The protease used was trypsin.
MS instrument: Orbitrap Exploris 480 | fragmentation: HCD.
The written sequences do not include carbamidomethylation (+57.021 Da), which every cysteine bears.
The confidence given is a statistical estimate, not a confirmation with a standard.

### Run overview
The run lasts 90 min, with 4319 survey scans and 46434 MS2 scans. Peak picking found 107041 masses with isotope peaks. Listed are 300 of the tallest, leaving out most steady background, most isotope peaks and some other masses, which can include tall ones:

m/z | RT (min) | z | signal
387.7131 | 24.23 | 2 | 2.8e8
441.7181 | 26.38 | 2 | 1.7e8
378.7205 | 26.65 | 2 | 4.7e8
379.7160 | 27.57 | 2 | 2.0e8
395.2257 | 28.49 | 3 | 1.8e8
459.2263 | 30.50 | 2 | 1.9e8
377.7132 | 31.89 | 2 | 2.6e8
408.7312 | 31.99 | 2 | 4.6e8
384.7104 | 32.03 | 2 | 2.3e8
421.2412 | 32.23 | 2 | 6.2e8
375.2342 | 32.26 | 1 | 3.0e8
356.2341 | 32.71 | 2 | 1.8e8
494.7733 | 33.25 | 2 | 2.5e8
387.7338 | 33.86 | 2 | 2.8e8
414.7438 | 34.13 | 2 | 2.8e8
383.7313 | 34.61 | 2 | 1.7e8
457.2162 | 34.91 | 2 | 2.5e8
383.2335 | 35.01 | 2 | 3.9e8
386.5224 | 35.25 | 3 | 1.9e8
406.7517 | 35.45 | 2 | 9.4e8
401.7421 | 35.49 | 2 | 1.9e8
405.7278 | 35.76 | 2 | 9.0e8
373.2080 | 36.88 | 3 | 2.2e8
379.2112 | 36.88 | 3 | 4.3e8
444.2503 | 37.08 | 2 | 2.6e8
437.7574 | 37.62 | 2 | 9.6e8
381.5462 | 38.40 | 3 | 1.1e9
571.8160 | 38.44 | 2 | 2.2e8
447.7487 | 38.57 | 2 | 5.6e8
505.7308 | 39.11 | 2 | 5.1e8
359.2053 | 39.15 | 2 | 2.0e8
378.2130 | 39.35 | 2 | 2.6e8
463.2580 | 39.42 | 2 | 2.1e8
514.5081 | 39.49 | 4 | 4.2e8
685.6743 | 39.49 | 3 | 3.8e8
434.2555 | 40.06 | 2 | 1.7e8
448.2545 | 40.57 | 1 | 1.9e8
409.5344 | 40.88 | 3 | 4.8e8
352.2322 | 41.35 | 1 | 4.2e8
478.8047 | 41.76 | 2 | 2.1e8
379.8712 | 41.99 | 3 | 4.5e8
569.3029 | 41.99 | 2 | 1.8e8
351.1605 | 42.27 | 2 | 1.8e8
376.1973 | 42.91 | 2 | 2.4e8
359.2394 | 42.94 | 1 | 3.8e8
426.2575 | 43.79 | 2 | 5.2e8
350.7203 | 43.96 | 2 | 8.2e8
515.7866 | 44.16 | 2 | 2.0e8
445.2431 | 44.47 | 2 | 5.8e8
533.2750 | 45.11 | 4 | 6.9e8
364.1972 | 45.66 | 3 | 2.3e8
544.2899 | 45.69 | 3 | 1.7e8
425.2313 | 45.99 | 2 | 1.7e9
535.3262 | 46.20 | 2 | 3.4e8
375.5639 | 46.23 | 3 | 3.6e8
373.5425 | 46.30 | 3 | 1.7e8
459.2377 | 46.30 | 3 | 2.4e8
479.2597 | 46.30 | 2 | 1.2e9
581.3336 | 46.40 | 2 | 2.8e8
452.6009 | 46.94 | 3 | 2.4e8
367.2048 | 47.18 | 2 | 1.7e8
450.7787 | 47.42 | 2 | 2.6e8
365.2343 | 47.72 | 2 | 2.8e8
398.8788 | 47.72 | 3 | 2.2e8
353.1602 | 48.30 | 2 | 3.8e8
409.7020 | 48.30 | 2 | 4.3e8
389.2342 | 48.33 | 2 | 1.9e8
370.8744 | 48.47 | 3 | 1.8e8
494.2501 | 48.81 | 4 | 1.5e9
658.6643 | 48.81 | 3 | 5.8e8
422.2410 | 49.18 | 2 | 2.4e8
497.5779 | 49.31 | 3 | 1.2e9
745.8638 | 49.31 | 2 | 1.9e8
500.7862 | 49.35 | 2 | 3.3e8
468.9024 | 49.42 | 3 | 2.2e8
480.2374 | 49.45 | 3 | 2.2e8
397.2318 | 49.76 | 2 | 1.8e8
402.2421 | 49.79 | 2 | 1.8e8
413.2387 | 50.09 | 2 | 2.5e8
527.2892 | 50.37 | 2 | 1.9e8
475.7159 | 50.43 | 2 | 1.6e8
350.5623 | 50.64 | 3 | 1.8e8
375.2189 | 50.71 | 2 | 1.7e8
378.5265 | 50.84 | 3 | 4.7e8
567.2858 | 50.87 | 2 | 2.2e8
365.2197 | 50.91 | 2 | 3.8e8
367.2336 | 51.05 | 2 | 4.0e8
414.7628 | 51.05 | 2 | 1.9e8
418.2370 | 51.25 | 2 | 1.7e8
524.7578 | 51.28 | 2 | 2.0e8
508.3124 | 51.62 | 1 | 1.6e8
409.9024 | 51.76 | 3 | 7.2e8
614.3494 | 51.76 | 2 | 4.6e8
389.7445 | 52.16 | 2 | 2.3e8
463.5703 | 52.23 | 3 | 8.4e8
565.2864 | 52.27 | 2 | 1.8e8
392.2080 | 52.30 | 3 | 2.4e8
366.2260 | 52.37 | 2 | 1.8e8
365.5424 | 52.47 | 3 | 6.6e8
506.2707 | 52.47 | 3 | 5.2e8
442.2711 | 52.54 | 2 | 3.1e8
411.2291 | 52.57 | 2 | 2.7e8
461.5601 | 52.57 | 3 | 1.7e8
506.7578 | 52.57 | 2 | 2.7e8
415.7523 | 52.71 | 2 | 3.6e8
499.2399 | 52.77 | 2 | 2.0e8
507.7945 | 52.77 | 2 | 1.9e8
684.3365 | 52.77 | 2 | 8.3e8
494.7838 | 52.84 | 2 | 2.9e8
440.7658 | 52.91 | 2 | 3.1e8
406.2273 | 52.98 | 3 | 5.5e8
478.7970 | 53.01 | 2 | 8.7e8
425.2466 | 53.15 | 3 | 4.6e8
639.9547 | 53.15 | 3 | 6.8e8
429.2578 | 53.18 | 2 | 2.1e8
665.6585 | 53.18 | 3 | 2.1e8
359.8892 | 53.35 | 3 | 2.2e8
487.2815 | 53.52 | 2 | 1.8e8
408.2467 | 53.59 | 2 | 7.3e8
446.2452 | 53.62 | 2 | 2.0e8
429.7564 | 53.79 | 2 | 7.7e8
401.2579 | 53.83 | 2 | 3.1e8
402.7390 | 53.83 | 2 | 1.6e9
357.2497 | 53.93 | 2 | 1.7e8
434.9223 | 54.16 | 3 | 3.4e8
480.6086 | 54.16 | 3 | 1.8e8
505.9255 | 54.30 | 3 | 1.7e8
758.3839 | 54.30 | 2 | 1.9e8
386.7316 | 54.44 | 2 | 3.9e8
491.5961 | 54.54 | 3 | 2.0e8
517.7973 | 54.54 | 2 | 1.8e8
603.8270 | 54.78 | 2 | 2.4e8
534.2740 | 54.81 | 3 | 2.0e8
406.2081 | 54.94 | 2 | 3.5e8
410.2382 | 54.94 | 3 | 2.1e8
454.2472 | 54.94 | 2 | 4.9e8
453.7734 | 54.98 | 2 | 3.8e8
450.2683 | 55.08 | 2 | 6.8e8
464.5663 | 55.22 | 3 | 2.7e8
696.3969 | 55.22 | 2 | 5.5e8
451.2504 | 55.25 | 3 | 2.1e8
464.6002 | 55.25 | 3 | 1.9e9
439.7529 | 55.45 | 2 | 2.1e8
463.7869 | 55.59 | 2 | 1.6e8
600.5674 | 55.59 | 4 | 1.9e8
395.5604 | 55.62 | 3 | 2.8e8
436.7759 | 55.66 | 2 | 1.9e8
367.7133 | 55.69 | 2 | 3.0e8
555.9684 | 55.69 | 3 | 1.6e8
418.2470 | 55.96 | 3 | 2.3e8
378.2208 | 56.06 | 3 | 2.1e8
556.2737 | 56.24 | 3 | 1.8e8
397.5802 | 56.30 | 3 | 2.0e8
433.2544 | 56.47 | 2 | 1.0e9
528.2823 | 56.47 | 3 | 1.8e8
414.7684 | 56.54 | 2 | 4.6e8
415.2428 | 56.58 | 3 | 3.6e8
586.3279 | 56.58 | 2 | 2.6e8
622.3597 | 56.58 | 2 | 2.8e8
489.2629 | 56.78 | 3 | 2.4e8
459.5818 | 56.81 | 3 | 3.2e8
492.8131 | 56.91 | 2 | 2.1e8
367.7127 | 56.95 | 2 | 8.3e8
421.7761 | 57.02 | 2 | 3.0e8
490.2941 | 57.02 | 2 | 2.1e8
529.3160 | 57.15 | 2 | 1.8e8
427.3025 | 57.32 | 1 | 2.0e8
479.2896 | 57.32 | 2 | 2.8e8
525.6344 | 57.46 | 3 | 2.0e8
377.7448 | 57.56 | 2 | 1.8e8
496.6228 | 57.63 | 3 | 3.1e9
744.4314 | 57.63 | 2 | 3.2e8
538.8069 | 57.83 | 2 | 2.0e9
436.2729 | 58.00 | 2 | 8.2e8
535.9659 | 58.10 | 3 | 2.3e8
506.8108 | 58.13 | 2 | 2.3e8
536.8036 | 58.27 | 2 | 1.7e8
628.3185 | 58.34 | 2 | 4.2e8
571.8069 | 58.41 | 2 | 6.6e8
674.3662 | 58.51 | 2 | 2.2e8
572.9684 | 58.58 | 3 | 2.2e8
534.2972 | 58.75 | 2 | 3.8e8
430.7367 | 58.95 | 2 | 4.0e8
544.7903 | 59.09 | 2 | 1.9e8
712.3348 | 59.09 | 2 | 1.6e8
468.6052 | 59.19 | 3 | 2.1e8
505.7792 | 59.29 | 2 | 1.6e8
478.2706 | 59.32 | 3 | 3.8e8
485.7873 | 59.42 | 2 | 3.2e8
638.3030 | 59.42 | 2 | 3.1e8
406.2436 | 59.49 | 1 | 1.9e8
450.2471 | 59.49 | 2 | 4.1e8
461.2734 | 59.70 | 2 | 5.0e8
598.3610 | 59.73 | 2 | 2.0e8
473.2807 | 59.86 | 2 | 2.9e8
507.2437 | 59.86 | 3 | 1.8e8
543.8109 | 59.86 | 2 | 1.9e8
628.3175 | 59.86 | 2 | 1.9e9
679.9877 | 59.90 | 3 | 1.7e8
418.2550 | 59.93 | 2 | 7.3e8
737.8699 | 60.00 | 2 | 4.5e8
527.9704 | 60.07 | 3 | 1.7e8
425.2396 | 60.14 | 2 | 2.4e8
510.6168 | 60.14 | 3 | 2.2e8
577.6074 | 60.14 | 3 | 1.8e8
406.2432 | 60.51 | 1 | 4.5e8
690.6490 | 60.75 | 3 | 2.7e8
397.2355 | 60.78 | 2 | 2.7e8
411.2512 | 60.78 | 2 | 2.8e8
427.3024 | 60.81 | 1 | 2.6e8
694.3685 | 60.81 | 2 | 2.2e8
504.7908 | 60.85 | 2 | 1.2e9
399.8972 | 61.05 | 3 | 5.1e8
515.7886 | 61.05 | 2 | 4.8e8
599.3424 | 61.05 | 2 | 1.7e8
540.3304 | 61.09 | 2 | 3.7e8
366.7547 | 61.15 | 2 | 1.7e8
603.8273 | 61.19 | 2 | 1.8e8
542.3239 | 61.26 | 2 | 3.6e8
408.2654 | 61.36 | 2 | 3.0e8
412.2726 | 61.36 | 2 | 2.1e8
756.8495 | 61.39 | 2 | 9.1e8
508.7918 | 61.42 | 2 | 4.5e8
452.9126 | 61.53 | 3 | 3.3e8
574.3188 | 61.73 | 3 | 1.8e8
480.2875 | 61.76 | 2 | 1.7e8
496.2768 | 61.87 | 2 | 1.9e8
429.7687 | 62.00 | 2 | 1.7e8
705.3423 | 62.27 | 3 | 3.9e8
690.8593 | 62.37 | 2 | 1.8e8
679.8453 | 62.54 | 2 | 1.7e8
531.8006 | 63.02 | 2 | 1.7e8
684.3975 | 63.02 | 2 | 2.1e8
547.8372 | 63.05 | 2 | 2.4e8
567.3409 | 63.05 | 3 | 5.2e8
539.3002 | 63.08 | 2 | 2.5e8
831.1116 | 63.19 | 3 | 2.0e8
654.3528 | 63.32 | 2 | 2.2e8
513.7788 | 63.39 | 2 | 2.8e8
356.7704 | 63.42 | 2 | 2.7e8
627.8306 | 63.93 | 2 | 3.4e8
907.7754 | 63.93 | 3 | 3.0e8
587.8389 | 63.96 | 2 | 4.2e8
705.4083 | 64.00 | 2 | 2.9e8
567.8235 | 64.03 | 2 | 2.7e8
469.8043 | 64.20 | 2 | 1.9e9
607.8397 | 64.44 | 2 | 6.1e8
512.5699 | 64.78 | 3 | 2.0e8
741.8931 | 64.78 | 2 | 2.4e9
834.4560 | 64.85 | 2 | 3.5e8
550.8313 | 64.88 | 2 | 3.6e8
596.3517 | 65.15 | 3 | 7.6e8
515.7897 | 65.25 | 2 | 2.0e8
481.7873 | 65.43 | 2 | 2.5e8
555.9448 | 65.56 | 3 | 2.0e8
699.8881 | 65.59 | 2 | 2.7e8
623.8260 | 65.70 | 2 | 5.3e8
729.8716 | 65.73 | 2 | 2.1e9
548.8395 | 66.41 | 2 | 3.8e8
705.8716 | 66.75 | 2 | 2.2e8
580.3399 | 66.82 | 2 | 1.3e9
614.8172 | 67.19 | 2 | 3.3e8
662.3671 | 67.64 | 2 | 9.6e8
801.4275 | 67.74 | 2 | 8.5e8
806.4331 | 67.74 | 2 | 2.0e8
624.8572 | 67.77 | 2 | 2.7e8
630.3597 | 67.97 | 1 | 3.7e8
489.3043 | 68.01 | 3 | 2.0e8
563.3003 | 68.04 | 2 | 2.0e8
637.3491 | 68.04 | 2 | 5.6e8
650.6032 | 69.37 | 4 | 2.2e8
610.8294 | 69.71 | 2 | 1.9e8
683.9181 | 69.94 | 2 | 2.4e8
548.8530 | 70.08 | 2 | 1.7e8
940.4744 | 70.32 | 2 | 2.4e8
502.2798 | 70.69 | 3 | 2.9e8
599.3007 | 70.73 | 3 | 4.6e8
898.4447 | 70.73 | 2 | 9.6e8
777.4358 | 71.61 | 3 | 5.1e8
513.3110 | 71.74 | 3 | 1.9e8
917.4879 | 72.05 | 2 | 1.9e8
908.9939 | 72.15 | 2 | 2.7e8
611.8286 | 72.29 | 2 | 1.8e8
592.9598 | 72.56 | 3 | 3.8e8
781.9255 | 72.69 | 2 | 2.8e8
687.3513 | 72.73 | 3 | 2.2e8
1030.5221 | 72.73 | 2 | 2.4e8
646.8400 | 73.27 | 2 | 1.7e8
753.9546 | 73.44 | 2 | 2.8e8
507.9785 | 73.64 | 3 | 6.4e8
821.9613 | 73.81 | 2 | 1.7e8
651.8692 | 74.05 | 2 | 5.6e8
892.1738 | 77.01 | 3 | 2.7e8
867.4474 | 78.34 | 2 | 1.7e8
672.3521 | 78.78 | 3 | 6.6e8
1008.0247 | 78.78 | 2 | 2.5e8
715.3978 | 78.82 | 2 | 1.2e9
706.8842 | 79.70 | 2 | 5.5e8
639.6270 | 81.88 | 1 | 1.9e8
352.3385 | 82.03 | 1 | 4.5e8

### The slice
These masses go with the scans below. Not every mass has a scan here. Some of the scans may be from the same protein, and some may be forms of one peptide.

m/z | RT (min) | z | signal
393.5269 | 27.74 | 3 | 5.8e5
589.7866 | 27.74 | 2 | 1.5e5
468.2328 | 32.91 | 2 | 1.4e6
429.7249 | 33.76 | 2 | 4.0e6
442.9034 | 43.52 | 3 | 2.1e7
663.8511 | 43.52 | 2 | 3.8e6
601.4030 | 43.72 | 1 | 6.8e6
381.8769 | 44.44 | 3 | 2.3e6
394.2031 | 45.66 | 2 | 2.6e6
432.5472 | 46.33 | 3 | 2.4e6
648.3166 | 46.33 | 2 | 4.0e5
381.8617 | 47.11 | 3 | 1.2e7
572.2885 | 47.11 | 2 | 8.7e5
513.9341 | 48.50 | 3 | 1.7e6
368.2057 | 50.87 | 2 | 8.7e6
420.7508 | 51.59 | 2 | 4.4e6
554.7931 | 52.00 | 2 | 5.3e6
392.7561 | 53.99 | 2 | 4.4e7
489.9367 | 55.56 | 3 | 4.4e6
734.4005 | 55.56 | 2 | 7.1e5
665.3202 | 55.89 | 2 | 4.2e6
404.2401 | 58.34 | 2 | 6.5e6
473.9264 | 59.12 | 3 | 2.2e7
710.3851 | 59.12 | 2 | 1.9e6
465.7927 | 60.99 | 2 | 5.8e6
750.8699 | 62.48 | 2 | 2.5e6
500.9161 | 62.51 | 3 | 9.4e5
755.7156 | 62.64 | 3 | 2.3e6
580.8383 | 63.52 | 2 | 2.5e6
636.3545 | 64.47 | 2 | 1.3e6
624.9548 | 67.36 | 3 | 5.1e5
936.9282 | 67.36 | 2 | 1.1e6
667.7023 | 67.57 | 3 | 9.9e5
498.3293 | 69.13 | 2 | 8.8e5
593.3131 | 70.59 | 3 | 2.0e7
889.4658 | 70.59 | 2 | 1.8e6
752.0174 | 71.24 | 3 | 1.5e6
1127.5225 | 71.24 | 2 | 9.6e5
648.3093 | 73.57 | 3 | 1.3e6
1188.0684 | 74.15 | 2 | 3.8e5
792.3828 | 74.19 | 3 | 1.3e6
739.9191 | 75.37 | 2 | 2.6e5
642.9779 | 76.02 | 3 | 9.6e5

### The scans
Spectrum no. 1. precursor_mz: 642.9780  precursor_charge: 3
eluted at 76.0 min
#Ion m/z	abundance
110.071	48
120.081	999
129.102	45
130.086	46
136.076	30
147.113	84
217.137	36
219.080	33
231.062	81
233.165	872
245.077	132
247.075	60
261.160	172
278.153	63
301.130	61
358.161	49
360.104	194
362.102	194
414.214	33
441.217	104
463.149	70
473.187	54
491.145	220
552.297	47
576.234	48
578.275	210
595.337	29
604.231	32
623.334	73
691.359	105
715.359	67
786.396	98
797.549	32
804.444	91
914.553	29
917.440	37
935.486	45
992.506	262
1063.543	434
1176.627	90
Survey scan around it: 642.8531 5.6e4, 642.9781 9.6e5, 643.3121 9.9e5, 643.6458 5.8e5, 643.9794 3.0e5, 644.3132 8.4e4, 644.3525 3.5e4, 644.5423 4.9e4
Likeliest peptide: FIMDDEIAGMLLHYMK
ID confidence: firm
Peaks accounted for:
120.081 immonium F
233.165 a2
1063.543 y9
992.506 y8
491.145 MDDE internal
578.275 y4
360.104 DDE internal
362.102 MDD internal
261.160 b2
245.077 DE internal
691.359 y5
441.217 y3
804.444 y6
1176.627 y10
147.113 y1
231.062 DD internal
278.153 y2
301.130 HY internal
247.075 MD internal
473.187 DDEI internal
358.161 DEI internal
110.071 immonium H
130.086 y1-NH3
935.486 y7
129.102 y1-H2O
414.214 LHY internal
219.080 MD-CO internal
136.076 immonium Y

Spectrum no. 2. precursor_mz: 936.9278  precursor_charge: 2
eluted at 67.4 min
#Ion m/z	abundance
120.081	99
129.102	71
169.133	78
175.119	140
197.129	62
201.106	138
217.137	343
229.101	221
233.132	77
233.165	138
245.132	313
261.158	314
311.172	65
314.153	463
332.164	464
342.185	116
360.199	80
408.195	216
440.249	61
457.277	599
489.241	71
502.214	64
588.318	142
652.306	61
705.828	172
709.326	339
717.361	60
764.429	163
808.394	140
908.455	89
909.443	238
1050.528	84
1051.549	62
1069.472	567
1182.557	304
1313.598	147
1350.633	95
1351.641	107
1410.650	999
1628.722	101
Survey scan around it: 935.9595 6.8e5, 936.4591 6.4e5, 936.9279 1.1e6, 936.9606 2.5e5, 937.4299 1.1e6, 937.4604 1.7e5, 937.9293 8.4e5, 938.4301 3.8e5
Likeliest peptide: MLSMPMICTVGYEANR
ID confidence: firm
Peaks accounted for:
1410.650 y12
1069.472 y9
332.164 b3
314.153 b3-H2O
217.137 a2
709.326 y6
245.132 b2
1182.557 y10
909.443 y8
229.101 MP internal
705.828 y12^2
1313.598 y11
808.394 y7
175.119 y1
201.106 MP-CO internal
342.185 PMI internal
1628.722 y14
360.199 y3
489.241 y4
502.214 PMIC internal
652.306 y5
Likely co-fragmented peptide: LFM(ox)LGNEIGYEMPVNK, 2+, precursor 935.96. Ions: b2 261.158, b3 408.195, y4 457.277, y5 588.318, y6 717.361, y9 1050.528, y12 1350.633

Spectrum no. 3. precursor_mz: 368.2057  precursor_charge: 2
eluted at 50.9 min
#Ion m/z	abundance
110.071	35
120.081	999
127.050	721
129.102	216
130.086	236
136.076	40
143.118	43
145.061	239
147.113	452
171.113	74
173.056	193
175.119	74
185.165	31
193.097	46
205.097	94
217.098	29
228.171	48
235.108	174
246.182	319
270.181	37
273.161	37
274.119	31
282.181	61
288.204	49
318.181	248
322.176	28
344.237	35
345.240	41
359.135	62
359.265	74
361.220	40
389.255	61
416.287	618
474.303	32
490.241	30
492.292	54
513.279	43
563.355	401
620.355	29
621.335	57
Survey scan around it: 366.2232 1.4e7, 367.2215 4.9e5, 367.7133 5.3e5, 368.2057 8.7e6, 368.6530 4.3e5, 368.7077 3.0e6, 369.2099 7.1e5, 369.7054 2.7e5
Likeliest peptide: GDFGLVK
ID confidence: firm
Peaks accounted for:
120.081 immonium F
416.287 y4
147.113 y1
563.355 y5
246.182 y2
318.181 FGL internal
145.061 a2
130.086 y1-NH3
129.102 y1-H2O
173.056 b2
205.097 FG internal
171.113 GL internal
359.265 y3
359.135 b4-H2O
282.181 y5^2
228.171 y2-H2O
143.118 GL-CO internal
270.181 GLV internal

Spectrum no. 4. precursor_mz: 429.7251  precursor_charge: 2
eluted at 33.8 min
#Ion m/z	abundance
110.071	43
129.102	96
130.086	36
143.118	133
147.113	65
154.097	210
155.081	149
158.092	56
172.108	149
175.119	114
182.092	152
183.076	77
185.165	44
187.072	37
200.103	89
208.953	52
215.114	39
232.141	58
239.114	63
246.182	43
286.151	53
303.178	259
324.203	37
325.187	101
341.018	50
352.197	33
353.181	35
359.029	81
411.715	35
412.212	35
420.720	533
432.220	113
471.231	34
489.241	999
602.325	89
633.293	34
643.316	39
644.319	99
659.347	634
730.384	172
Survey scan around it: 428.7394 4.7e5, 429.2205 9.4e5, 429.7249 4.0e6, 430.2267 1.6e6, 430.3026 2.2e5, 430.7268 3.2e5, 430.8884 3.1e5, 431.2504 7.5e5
Likeliest peptide: QAGLGEAGR
ID confidence: firm
Peaks accounted for:
489.241 y5
659.347 y7
420.720 precursor-H2O^2
303.178 y3
730.384 y8
182.092 b2-H2O
172.108 a2
175.119 y1
432.220 y4
200.103 b2
602.325 y6
183.076 b2-NH3
239.114 b3-H2O
232.141 y2
158.092 y1-NH3
286.151 y3-NH3
215.114 y2-NH3
187.072 GE internal
353.181 b4-NH3
471.231 y5-H2O
352.197 b4-H2O

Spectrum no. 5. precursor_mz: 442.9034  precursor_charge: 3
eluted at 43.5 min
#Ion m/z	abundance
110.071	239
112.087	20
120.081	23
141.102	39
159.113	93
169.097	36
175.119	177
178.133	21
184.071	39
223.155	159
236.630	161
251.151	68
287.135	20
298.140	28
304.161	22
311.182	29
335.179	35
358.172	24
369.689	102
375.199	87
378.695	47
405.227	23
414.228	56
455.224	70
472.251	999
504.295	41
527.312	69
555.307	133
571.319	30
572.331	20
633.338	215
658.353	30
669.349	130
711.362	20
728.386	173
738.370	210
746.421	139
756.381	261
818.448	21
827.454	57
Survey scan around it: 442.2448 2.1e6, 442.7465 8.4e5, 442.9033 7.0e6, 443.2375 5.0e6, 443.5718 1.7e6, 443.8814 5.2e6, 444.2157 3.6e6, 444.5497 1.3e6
Likeliest peptide: RPGMINSVPAER
ID confidence: firm
Peaks accounted for:
472.251 y4
756.381 b7
738.370 b7-H2O
175.119 y1
728.386 a7
236.630 y4^2
555.307 b5
669.349 b6
369.689 b7-H2O^2
375.199 y3
455.224 y4-NH3
527.312 a5
378.695 b7^2
141.102 PA-CO internal
169.097 PA internal
335.179 b6^2
658.353 y6
571.319 y5
311.182 b3
298.140 PAE internal
358.172 y3-NH3
304.161 y2
287.135 y2-NH3
112.087 immonium R-NH3
Likely co-fragmented peptide: HIEVMVR, 2+, precursor 442.24. Ions: b2 251.151, y3 405.227, y4 504.295, y5 633.338, y6 746.421

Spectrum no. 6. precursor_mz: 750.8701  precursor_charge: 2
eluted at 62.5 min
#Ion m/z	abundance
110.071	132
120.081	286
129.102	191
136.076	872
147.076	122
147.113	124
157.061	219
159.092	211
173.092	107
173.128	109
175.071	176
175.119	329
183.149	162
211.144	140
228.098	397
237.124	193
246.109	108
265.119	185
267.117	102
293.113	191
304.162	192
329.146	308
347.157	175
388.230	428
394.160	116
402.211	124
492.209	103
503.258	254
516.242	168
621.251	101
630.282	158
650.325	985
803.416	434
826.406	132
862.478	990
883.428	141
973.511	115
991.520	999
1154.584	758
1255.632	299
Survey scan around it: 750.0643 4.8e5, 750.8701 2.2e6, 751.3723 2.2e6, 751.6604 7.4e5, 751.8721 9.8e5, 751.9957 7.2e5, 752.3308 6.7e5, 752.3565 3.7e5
Likeliest peptide: SSATYELVFDNVR
ID confidence: firm
Peaks accounted for:
991.520 y8
862.478 y7
650.325 y5
136.076 immonium Y
1154.584 y9
388.230 y3
228.098 b3-H2O
175.119 y1
329.146 b4-H2O
1255.632 y10
120.081 immonium F
503.258 y4
157.061 b2-H2O
237.124 TY-CO internal
293.113 YE internal
265.119 TY internal
175.071 b2
347.157 b4
147.076 a2
394.160 TYE internal
973.511 y8-H2O
246.109 b3
173.092 AT internal
492.209 b5-H2O
621.251 b6-H2O

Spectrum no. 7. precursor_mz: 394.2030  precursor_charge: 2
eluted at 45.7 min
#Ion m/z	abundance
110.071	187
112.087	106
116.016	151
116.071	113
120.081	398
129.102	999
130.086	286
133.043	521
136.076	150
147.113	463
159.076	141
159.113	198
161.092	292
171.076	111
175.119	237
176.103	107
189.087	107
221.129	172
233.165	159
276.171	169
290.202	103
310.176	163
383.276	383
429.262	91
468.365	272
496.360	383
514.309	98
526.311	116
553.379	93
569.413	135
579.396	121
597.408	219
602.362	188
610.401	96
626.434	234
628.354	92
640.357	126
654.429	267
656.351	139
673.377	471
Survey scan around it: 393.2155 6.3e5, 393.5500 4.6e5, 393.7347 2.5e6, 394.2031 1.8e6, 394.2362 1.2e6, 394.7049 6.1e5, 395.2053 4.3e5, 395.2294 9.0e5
Likeliest peptide: TSAAFKY
ID confidence: fair
Peaks accounted for:
120.081 immonium F
161.092 a2
310.176 y2
136.076 immonium Y
171.076 b2-H2O
189.087 b2

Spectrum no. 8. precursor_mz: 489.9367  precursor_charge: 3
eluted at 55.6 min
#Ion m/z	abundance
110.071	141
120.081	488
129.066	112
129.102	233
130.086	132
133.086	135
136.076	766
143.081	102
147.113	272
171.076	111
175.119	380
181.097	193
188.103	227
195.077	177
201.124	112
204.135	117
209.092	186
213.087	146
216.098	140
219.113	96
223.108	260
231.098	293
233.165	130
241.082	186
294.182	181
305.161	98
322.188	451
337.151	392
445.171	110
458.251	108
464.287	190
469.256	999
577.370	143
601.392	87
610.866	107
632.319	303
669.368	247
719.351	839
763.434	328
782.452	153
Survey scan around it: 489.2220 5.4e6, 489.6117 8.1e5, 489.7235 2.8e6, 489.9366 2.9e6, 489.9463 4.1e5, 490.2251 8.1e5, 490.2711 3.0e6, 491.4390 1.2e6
Likeliest peptide: EPQAFLLGHTAVGK
ID confidence: good
Peaks accounted for:
120.081 immonium F
337.151 b3-H2O
147.113 y1
669.368 y7
129.102 y1-H2O
209.092 b2-H2O
782.452 y8
110.071 immonium H
130.086 y1-NH3
204.135 y2

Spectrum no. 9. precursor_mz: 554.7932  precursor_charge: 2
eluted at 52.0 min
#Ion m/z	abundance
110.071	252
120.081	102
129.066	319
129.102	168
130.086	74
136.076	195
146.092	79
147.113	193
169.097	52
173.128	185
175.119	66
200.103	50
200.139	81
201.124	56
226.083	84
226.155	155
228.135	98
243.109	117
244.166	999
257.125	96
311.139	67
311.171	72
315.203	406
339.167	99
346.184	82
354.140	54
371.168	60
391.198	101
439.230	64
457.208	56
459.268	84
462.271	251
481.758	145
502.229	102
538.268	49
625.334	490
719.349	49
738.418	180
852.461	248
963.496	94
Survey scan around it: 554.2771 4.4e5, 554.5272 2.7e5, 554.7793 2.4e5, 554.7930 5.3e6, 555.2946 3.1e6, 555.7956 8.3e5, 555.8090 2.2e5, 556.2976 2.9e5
Likeliest peptide: GAQNIYFAPK
ID confidence: firm
Peaks accounted for:
244.166 y2
625.334 y5
315.203 y3
129.066 b2
462.271 y4
852.461 y7
136.076 immonium Y
147.113 y1
738.418 y6
129.102 y1-H2O
226.155 y2-H2O
243.109 QN internal
120.081 immonium F
391.198 NIY internal
228.135 NI internal
257.125 b3
963.496 y8-NH3
200.139 NI-CO internal
130.086 y1-NH3
311.139 YF internal
371.168 b4
354.140 b4-NH3
169.097 AP internal
200.103 AQ internal
538.268 NIYF internal

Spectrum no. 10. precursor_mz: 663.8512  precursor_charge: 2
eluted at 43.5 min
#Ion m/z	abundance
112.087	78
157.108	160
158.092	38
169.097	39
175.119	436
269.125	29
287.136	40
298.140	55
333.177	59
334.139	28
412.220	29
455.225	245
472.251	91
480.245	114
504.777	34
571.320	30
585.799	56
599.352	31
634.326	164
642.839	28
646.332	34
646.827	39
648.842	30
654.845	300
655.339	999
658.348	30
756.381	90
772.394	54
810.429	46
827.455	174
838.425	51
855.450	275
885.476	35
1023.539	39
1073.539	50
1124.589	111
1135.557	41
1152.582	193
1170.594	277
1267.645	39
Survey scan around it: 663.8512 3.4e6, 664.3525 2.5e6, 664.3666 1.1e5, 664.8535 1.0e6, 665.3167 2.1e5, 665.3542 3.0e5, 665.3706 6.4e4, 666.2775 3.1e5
The same neutral mass as scan 5, in a different charge state and at about the same time. Shared peaks include scan 5's b7, y1, y4, y5 and y6.
Likeliest peptide: RPGMINSVPAER
ID confidence: firm
Peaks accounted for:
655.339 precursor-NH3^2
175.119 y1
654.845 precursor-H2O^2
1170.594 y11
855.450 b8
455.225 y4-NH3
1152.582 b11
827.455 a8
157.108 y1-H2O
1124.589 a11
472.251 y4
756.381 b7
112.087 immonium R-NH3
585.799 y11^2
298.140 PAE internal
772.394 y7
838.425 b8-NH3
1073.539 y10
1135.557 b11-NH3
287.136 y2-NH3
1023.539 b10
169.097 PA internal
158.092 y1-NH3
885.476 y8
571.320 y5
658.348 y6

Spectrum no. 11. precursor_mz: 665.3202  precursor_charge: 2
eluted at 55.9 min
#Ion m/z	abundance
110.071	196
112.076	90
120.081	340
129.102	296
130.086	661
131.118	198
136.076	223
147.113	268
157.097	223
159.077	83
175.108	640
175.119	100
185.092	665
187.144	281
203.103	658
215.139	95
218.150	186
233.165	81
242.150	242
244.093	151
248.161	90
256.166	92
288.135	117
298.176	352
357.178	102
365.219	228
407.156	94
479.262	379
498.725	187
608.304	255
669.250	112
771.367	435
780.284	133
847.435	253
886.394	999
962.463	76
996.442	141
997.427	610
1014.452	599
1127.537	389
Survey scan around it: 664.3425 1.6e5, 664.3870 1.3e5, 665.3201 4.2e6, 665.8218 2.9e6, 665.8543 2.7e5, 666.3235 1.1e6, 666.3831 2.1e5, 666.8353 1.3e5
Likeliest peptide: TTLQDYENFAK
ID confidence: firm
Peaks accounted for:
886.394 y7
185.092 b2-H2O
130.086 y1-NH3
203.103 b2
175.108 a2
997.427 y8-NH3
1014.452 y8
771.367 y6
1127.537 y9
479.262 y4
298.176 b3-H2O
120.081 immonium F
129.102 y1-H2O
187.144 TL-CO internal
147.113 y1
608.304 y5
242.150 LQ internal
365.219 y3
136.076 immonium Y
498.725 y8-H2O^2
218.150 y2
244.093 QD internal
996.442 y8-H2O
357.178 LQD internal
215.139 TL internal
407.156 QDY internal

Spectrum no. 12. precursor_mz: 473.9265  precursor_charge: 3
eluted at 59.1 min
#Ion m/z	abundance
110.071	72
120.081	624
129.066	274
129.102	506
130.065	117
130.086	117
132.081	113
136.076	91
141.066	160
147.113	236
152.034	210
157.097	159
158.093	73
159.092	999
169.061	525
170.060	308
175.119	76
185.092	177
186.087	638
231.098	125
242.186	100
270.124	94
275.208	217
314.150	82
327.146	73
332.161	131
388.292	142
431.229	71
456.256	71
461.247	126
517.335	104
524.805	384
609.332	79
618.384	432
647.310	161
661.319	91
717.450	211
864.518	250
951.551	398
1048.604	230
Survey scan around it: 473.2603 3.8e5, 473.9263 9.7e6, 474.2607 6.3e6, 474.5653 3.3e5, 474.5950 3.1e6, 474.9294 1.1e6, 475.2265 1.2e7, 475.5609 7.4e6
Likeliest peptide: GQWPSFVTEIKK
ID confidence: firm
Peaks accounted for:
159.092 immonium W
186.087 b2
120.081 immonium F
169.061 b2-NH3
129.102 y1-H2O
618.384 y5
951.551 y8
524.805 y9^2
864.518 y7
147.113 y1
1048.604 y9
275.208 y2
717.450 y6
185.092 PS internal
157.097 PS-CO internal
388.292 y3
332.161 PSF internal
231.098 TE internal
130.086 y1-NH3
517.335 y4
242.186 IK internal
661.319 PSFVTE internal
314.150 PSF-H2O internal
609.332 y10-NH3^2
158.093 a2
431.229 PSFV internal

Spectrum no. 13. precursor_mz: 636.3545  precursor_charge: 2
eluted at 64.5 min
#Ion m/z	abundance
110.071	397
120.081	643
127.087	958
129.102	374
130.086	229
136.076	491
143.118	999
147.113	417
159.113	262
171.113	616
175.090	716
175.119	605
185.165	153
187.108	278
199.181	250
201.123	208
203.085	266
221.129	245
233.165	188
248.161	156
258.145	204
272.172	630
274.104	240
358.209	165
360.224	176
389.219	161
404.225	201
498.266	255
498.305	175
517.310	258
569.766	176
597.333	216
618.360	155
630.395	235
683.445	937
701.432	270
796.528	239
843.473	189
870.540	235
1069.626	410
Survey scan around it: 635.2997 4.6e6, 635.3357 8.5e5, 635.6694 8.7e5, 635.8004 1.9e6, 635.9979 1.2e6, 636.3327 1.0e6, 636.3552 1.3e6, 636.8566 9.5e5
Likeliest peptide: AMSGELPLLAAAK
ID confidence: good
Peaks accounted for:
683.445 y7
175.090 a2
147.113 y1
1069.626 y11
129.102 y1-H2O
203.085 b2
274.104 SGE internal
796.528 y8
130.086 y1-NH3
201.123 y2-NH3
360.224 y4

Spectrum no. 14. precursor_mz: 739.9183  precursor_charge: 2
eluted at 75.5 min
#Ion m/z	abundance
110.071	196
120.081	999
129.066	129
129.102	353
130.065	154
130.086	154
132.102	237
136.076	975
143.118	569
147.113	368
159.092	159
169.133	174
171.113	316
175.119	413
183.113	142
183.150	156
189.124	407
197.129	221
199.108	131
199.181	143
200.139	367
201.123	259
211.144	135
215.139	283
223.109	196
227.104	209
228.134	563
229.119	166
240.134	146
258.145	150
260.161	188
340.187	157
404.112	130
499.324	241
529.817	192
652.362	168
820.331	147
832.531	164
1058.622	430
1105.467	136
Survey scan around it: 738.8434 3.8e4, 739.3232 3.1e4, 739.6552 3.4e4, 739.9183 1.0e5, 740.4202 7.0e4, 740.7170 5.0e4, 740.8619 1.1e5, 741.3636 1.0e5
Likeliest peptide: GISYPELAQLIFK
ID confidence: good
Peaks accounted for:
120.081 immonium F
136.076 immonium Y
143.118 a2
1058.622 y9
147.113 y1
129.102 y1-H2O
171.113 b2
201.123 IS internal
227.104 PE internal
529.817 y9^2
832.531 y7
340.187 PEL internal
130.086 y1-NH3
258.145 b3
240.134 b3-H2O
183.113 IS-H2O internal
199.108 PE-CO internal

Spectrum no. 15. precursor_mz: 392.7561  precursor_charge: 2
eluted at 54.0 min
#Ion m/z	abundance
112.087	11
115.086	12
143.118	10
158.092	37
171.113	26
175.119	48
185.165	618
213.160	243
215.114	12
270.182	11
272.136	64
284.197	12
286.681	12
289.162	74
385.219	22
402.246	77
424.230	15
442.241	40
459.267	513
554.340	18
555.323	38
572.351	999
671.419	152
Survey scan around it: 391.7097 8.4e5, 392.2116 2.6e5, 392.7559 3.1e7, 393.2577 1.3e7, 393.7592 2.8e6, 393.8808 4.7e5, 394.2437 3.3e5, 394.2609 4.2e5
Likeliest peptide: IVIGLGGR
ID confidence: firm
Peaks accounted for:
572.351 y6
185.165 a2
459.267 y5
213.160 b2
671.419 y7
402.246 y4
289.162 y3
272.136 y3-NH3
175.119 y1
442.241 y5-NH3
555.323 y6-NH3
158.092 y1-NH3
171.113 IG internal
385.219 y4-NH3
215.114 y2-NH3
284.197 IGL internal
286.681 y6^2
112.087 immonium R-NH3
270.182 VIG internal
143.118 IG-CO internal

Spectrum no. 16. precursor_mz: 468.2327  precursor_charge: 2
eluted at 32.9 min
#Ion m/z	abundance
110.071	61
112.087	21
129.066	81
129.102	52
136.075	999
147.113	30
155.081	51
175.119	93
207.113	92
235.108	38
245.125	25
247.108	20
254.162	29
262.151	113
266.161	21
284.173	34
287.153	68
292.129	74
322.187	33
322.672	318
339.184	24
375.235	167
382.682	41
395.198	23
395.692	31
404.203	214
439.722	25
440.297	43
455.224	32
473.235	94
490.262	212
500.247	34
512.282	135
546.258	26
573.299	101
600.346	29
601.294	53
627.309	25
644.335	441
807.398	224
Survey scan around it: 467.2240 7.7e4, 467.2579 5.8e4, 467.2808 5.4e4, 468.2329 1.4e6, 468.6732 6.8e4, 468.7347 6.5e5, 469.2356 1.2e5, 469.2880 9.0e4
Likeliest peptide: no reliable match

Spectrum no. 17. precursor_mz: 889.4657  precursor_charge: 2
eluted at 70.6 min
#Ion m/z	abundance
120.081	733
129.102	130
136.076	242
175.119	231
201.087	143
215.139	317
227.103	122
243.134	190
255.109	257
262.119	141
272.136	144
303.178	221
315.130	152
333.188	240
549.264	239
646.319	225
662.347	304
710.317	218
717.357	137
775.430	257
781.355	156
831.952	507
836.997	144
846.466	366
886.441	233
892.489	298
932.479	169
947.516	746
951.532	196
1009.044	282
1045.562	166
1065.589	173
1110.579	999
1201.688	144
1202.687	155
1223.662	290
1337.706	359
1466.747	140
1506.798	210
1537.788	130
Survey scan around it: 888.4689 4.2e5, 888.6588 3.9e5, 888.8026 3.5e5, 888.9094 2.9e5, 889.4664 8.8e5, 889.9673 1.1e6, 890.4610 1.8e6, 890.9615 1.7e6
Likeliest peptide: DRPAAFLDSFLIEQR
ID confidence: good
Peaks accounted for:
120.081 immonium F
831.952 y14^2
892.489 y7
255.109 b2-NH3
886.441 b8
175.119 y1
303.178 y2
1506.798 y13
272.136 b2

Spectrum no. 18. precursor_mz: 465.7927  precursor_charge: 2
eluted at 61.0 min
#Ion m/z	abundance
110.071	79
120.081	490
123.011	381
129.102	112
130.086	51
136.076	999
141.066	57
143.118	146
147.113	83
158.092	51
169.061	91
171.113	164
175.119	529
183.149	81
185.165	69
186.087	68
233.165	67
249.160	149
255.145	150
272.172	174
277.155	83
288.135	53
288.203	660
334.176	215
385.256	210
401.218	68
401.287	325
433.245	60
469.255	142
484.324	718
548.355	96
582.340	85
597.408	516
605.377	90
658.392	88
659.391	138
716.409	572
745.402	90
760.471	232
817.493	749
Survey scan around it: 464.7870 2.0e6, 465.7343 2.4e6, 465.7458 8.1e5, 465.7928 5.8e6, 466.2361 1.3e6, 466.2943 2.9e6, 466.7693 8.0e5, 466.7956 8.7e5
Likeliest peptide: IGYLVIPR
ID confidence: firm
Peaks accounted for:
136.076 immonium Y
817.493 y7
484.324 y4
175.119 y1
597.408 y5
760.471 y6
334.176 b3
385.256 y3
272.172 y2
171.113 b2
255.145 y2-NH3
249.160 YL-CO internal
143.118 a2
277.155 YL internal
433.245 GYLV internal
158.092 y1-NH3

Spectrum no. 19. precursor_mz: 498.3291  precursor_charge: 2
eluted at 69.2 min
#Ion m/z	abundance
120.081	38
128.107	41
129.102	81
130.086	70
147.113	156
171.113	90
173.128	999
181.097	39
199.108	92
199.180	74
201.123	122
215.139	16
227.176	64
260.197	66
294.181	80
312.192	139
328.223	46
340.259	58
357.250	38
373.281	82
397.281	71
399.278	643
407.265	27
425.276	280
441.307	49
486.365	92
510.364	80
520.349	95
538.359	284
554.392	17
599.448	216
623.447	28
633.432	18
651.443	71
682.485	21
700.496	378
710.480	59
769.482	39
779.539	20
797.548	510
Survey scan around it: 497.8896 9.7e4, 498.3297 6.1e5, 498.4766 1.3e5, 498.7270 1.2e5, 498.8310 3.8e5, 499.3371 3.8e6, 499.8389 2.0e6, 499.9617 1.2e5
Likeliest peptide: IGLELPILK
ID confidence: good
Peaks accounted for:
147.113 y1
171.113 b2
373.281 y3
129.102 y1-H2O
130.086 y1-NH3
260.197 y2

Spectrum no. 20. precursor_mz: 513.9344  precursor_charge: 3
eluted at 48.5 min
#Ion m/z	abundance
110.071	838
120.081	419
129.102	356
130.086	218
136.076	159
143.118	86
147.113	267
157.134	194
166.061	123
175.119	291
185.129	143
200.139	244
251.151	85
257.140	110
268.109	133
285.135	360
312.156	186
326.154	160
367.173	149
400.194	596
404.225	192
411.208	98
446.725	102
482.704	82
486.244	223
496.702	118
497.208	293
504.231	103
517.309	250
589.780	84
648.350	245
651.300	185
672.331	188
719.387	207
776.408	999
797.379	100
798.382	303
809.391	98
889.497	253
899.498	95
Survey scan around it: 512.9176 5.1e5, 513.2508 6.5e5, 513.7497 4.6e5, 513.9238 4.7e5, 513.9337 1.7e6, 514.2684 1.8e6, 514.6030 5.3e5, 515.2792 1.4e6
Likeliest peptide: FHTQHLGAMLTQR
ID confidence: firm
Peaks accounted for:
776.408 y7
110.071 immonium H
120.081 immonium F
285.135 b2
175.119 y1
889.497 y8
517.309 y4
648.350 y5
719.387 y6
404.225 y3
651.300 b5
326.154 b5^2
367.173 HTQ internal
257.140 a2
504.231 HTQH internal
446.725 b8^2
411.208 b7^2
251.151 HL internal

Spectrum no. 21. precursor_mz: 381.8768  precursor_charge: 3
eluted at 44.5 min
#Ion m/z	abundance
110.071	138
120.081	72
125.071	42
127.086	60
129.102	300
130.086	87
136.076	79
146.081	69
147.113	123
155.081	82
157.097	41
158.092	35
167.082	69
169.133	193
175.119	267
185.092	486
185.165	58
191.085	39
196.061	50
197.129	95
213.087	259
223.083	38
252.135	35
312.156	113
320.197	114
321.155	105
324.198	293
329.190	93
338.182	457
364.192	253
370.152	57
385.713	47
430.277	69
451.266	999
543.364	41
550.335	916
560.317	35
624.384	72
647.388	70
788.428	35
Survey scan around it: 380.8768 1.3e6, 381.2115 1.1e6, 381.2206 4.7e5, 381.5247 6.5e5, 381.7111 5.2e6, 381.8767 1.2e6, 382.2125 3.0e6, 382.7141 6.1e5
Likeliest peptide: QAGVEYHVLK
ID confidence: tentative
Peaks accounted for:
338.182 b4-H2O
129.102 y1-H2O
110.071 immonium H
147.113 y1
130.086 y1-NH3
136.076 immonium Y
385.713 y6-H2O^2
788.428 y6

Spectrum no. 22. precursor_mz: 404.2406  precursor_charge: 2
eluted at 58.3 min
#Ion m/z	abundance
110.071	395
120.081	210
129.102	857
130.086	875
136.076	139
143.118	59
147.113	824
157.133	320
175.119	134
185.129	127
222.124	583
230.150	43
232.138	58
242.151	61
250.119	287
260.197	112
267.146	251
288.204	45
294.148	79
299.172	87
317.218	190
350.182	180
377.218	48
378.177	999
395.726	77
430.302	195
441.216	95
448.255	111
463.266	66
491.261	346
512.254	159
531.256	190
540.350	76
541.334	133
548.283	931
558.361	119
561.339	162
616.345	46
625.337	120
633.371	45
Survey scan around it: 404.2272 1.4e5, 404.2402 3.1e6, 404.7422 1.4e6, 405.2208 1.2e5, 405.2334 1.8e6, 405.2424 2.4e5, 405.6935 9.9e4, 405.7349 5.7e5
Likeliest peptide: unidentified

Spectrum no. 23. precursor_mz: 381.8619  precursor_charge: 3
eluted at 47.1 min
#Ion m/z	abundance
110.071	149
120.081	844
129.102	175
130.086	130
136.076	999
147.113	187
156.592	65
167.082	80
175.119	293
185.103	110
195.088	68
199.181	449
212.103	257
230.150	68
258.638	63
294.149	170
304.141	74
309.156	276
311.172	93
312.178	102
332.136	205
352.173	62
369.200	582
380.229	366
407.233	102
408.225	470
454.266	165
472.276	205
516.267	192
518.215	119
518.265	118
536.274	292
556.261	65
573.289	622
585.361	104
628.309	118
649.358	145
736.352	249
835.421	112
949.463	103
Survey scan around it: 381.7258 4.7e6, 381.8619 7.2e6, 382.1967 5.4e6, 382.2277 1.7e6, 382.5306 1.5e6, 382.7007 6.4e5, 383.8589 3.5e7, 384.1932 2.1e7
Likeliest peptide: PPNVYGFGHR
ID confidence: firm
Peaks accounted for:
136.076 immonium Y
120.081 immonium F
573.289 y5
369.200 y3
408.225 b4
380.229 a4
175.119 y1
309.156 b3
212.103 PN internal
736.352 y6
516.267 y4
110.071 immonium H
628.309 b6
835.421 y7
185.103 y3^2
949.463 y8
312.178 y2
311.172 PNV internal
195.088 GH internal
156.592 y2^2
556.261 y5-NH3
258.638 y4^2
352.173 y3-NH3

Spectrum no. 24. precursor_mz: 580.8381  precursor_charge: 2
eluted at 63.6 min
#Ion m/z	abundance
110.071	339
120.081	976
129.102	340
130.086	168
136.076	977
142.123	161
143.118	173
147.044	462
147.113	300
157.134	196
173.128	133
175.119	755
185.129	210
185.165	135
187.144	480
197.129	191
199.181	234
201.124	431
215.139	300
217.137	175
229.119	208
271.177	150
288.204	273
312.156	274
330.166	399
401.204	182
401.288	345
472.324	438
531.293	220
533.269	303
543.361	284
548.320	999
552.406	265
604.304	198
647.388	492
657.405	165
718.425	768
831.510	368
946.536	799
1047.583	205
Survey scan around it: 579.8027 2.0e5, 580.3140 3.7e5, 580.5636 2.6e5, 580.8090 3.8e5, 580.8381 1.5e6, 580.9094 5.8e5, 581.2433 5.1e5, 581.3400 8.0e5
Likeliest peptide: LTDLAVPYLR
ID confidence: firm
Peaks accounted for:
548.320 y4
136.076 immonium Y
946.536 y8
718.425 y6
175.119 y1
647.388 y5
187.144 a2
201.124 DL-CO internal
330.166 b3
831.510 y7
215.139 b2
312.156 b3-H2O
288.204 y2
531.293 y4-NH3
185.129 LA internal
229.119 DL internal
1047.583 y9
157.134 LA-CO internal
197.129 b2-H2O
401.204 TDLA internal
271.177 y2-NH3

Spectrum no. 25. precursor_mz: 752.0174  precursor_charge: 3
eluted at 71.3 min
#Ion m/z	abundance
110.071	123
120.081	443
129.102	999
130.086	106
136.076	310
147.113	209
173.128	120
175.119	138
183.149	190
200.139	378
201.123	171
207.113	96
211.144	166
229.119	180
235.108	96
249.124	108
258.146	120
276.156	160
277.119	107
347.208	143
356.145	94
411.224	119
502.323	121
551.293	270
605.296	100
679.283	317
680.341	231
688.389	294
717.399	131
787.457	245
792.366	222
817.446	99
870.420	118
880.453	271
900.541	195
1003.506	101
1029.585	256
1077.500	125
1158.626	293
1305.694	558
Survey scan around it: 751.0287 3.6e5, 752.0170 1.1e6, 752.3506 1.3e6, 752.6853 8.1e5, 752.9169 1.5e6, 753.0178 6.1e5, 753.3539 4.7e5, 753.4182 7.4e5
Likeliest peptide: VEVTVPEEYMGEVIGDMNSR
ID confidence: good
Peaks accounted for:
679.283 y6
136.076 immonium Y
792.366 y7
229.119 b2
201.123 a2
175.119 y1
1077.500 y10
411.224 b4-H2O
Likely co-fragmented peptide: AKFEELVADLIEK, 2+, precursor 752.92. Ions: y1 147.113, b2 200.139, y2 276.156, b3 347.208, y4 502.323, b5 605.296, y6 688.389, y7 787.457, b7 817.446, y8 900.541, b9 1003.506, y9 1029.585, y10 1158.626, y11 1305.694

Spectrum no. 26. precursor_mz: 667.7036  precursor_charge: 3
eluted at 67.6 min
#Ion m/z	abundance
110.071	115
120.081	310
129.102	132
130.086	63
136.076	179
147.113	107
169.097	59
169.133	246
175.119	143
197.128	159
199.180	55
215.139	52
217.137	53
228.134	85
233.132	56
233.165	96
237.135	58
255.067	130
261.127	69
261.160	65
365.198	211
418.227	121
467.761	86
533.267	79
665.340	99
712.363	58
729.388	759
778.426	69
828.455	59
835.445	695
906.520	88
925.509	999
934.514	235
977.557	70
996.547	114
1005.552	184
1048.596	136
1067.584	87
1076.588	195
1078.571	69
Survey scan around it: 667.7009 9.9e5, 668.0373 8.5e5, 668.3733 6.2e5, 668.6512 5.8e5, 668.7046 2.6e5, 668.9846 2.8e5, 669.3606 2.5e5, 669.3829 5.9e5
Likeliest peptide: DRFVFIGVAAPVPVQTER
ID confidence: firm
Peaks accounted for:
925.509 y8
729.388 y6
835.445 b7
120.081 immonium F
169.133 PV-CO internal
934.514 b8
365.198 y6^2
1076.588 b10
1005.552 b9
197.128 PV internal
175.119 y1
1048.596 a10
418.227 b7^2
996.547 y9
665.340 b5
233.165 FI-CO internal
906.520 a8
1067.584 y10
467.761 b8^2
228.134 VQ internal
533.267 y4
977.557 a9
778.426 b6
261.160 FI internal
169.097 AP internal
828.455 y7
712.363 y6-NH3

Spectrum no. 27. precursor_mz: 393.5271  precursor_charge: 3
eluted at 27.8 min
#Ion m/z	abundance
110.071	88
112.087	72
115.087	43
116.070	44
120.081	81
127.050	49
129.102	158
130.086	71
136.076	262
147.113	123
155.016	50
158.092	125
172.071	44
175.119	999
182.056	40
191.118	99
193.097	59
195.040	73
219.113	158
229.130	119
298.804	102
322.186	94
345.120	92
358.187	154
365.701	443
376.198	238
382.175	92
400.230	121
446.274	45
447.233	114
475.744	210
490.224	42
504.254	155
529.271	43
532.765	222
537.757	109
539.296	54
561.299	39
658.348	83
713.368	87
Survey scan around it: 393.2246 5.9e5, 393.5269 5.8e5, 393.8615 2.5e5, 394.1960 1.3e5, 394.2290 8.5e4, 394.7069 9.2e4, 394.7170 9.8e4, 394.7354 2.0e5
Likeliest peptide: NGGGYSSRPQR
ID confidence: firm
Peaks accounted for:
175.119 y1
365.701 y6^2
136.076 immonium Y
532.765 y10^2
475.744 y8^2
504.254 y9^2
158.092 y1-NH3
400.230 y3
447.233 y7^2
322.186 y5^2
713.368 y6-NH3
112.087 immonium R-NH3
172.071 b2

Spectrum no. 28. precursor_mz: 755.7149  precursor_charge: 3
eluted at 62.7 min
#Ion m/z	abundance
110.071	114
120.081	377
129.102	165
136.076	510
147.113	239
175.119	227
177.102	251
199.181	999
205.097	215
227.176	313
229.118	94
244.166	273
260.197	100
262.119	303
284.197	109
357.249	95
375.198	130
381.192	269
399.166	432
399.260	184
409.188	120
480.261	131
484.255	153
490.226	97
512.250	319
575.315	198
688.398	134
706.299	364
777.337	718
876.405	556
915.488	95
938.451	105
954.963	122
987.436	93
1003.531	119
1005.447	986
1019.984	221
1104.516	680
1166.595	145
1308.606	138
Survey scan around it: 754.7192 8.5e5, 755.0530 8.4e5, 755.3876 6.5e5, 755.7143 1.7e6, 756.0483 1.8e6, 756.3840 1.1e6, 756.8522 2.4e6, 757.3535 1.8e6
Likeliest peptide: LIYNSIEEHYTEEELAAIK
ID confidence: good
Peaks accounted for:
199.181 a2
136.076 immonium Y
227.176 b2
147.113 y1
1019.984 y17^2
129.102 y1-H2O
1166.595 y10
1003.531 y9
110.071 immonium H
938.451 y16^2
260.197 y2

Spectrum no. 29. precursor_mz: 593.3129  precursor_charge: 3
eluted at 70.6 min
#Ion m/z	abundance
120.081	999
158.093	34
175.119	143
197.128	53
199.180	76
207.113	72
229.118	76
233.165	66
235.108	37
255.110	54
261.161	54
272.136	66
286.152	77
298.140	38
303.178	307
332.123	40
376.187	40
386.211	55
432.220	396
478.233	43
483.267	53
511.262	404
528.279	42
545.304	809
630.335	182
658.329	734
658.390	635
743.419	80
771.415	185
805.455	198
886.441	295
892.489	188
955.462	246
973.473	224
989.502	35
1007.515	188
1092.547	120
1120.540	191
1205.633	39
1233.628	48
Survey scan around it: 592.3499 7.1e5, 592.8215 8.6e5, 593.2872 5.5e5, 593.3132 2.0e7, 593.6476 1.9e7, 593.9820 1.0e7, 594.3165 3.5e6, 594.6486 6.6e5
The same neutral mass as scan 17, at another charge and at about the same time. Shared peaks include scan 17's b2, b8, y1, y2 and y7.
Likeliest peptide: DRPAAFLDSFLIEQR
ID confidence: firm
Peaks accounted for:
120.081 immonium F
545.304 y4
658.329 b6
658.390 y5
511.262 b5
432.220 y3
303.178 y2
886.441 b8
955.462 b9-H2O
973.473 b9
805.455 y6
1120.540 b10
892.489 y7
1007.515 y8
771.415 b7
630.335 a6
175.119 y1
1092.547 a10
743.419 a7
286.152 y2-NH3
229.118 LD internal
207.113 SF-CO internal
272.136 b2
233.165 FL-CO internal
386.211 b7^2
261.161 FL internal
255.110 b2-NH3
483.267 a5
1233.628 b11
478.233 b9-H2O^2
528.279 y4-NH3
376.187 FLD internal
1205.633 a11
235.108 SF internal
989.502 y8-H2O
158.093 y1-NH3

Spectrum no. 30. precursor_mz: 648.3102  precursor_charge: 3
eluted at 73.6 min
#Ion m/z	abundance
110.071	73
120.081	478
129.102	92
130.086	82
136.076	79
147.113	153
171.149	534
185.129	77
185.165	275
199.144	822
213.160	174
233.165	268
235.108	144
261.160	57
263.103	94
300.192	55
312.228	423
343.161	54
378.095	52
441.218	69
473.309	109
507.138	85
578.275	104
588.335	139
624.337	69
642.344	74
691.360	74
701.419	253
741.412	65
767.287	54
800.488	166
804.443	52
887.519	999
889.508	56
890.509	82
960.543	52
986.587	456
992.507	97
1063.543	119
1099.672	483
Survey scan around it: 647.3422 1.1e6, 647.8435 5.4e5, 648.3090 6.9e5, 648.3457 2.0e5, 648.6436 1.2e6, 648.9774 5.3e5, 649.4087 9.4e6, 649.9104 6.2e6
Against scan 1, the neutral mass is about 16.00 Da heavier. Recurring here: scan 1's b2, y1, y3, y4, y5, y6, y8 and y9.
Likeliest peptide: FIM(ox)DDEIAGMLLHYMK
ID confidence: firm
Peaks accounted for:
120.081 immonium F
233.165 a2
147.113 y1
1063.543 y9
578.275 y4
992.507 y8
129.102 y1-H2O
507.138 M(ox)DDE internal
130.086 y1-NH3
136.076 immonium Y
691.360 y5
110.071 immonium H
441.218 y3
261.160 b2
767.287 b6
378.095 M(ox)DD internal
804.443 y6

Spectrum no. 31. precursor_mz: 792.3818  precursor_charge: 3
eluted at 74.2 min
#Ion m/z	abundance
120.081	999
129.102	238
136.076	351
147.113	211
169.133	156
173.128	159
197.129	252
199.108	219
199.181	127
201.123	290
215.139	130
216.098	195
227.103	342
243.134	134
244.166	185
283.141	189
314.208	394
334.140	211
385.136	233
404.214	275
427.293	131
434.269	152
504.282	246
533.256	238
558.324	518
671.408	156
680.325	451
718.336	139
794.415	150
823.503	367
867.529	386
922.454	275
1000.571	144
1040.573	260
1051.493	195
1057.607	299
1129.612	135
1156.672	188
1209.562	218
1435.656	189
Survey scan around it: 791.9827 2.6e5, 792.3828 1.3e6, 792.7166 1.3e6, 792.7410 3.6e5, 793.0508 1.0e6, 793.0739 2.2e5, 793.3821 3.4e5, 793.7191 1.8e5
Likeliest peptide: YTSLINTFPESAEELFEGAEK
ID confidence: good
Peaks accounted for:
120.081 immonium F
680.325 y6
314.208 SLI internal
136.076 immonium Y
404.214 y4
922.454 y8
129.102 y1-H2O
533.256 y5
1209.562 y11
147.113 y1
334.140 b3-H2O
1051.493 y9
1435.656 y13
718.336 y13^2

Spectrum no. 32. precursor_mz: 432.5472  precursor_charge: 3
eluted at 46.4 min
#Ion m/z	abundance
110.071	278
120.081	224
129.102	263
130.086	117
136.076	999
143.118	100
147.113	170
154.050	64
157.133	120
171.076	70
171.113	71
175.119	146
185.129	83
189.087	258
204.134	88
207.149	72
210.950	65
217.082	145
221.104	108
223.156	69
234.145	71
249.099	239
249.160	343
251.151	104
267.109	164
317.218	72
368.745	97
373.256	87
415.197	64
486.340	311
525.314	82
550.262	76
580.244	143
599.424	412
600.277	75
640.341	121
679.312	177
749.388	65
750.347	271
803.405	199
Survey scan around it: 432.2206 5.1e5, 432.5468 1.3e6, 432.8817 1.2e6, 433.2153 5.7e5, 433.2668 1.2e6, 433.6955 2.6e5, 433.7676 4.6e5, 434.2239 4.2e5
Likeliest peptide: YISEYDAHLGK
ID confidence: firm
Peaks accounted for:
136.076 immonium Y
249.160 a2
110.071 immonium H
129.102 y1-H2O
803.405 y7
147.113 y1
640.341 y6
130.086 y1-NH3
204.134 y2
525.314 y5
317.218 y3

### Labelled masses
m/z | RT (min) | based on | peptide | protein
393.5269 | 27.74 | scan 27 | NGGGYSSRPQR | -
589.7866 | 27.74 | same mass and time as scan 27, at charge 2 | NGGGYSSRPQR | -
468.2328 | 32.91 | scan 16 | unlabelled | -
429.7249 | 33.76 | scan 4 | QAGLGEAGR | -
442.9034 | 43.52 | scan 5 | RPGMINSVPAER | -
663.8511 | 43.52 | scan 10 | RPGMINSVPAER | -
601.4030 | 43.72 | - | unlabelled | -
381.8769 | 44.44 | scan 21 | QAGVEYHVLK (uncertain) | -
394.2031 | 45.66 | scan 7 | TSAAFKY (uncertain) | -
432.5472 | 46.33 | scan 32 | YISEYDAHLGK | -
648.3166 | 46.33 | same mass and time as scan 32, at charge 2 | YISEYDAHLGK | -
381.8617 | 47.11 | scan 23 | PPNVYGFGHR | Gfo/Idh/MocA family oxidoreductase (A0A857DLT1)
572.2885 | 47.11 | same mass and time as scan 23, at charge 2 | PPNVYGFGHR | Gfo/Idh/MocA family oxidoreductase (A0A857DLT1)
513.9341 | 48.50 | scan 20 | FHTQHLGAMLTQR | -
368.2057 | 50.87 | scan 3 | GDFGLVK | -
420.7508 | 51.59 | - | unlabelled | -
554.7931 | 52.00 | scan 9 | GAQNIYFAPK | -
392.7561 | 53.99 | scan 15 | IVIGLGGR | -
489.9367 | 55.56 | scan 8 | EPQAFLLGHTAVGK | -
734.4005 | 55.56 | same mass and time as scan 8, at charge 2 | EPQAFLLGHTAVGK | -
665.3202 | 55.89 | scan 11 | TTLQDYENFAK | -
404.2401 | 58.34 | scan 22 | unlabelled | -
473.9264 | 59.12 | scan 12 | GQWPSFVTEIKK | -
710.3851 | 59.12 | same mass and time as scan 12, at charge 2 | GQWPSFVTEIKK | -
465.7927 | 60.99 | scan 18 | IGYLVIPR | -
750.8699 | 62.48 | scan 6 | SSATYELVFDNVR | -
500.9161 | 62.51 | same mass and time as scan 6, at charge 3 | SSATYELVFDNVR | -
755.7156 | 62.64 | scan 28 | LIYNSIEEHYTEEELAAIK | -
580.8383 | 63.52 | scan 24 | LTDLAVPYLR | -
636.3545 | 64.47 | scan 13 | AMSGELPLLAAAK | -
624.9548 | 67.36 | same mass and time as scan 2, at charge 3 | MLSMPMICTVGYEANR | -
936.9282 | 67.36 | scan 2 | MLSMPMICTVGYEANR | -
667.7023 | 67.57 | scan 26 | DRFVFIGVAAPVPVQTER | -
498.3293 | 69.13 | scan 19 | IGLELPILK | -
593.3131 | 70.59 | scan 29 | DRPAAFLDSFLIEQR | -
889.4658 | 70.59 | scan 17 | DRPAAFLDSFLIEQR | -
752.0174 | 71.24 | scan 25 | VEVTVPEEYMGEVIGDMNSR | -
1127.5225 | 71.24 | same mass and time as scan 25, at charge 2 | VEVTVPEEYMGEVIGDMNSR | -
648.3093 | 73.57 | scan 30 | FIM(ox)DDEIAGMLLHYMK | -
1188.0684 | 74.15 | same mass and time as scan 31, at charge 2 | YTSLINTFPESAEELFEGAEK | -
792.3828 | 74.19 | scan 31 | YTSLINTFPESAEELFEGAEK | -
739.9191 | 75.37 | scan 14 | GISYPELAQLIFK | -
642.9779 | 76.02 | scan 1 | FIMDDEIAGMLLHYMK | -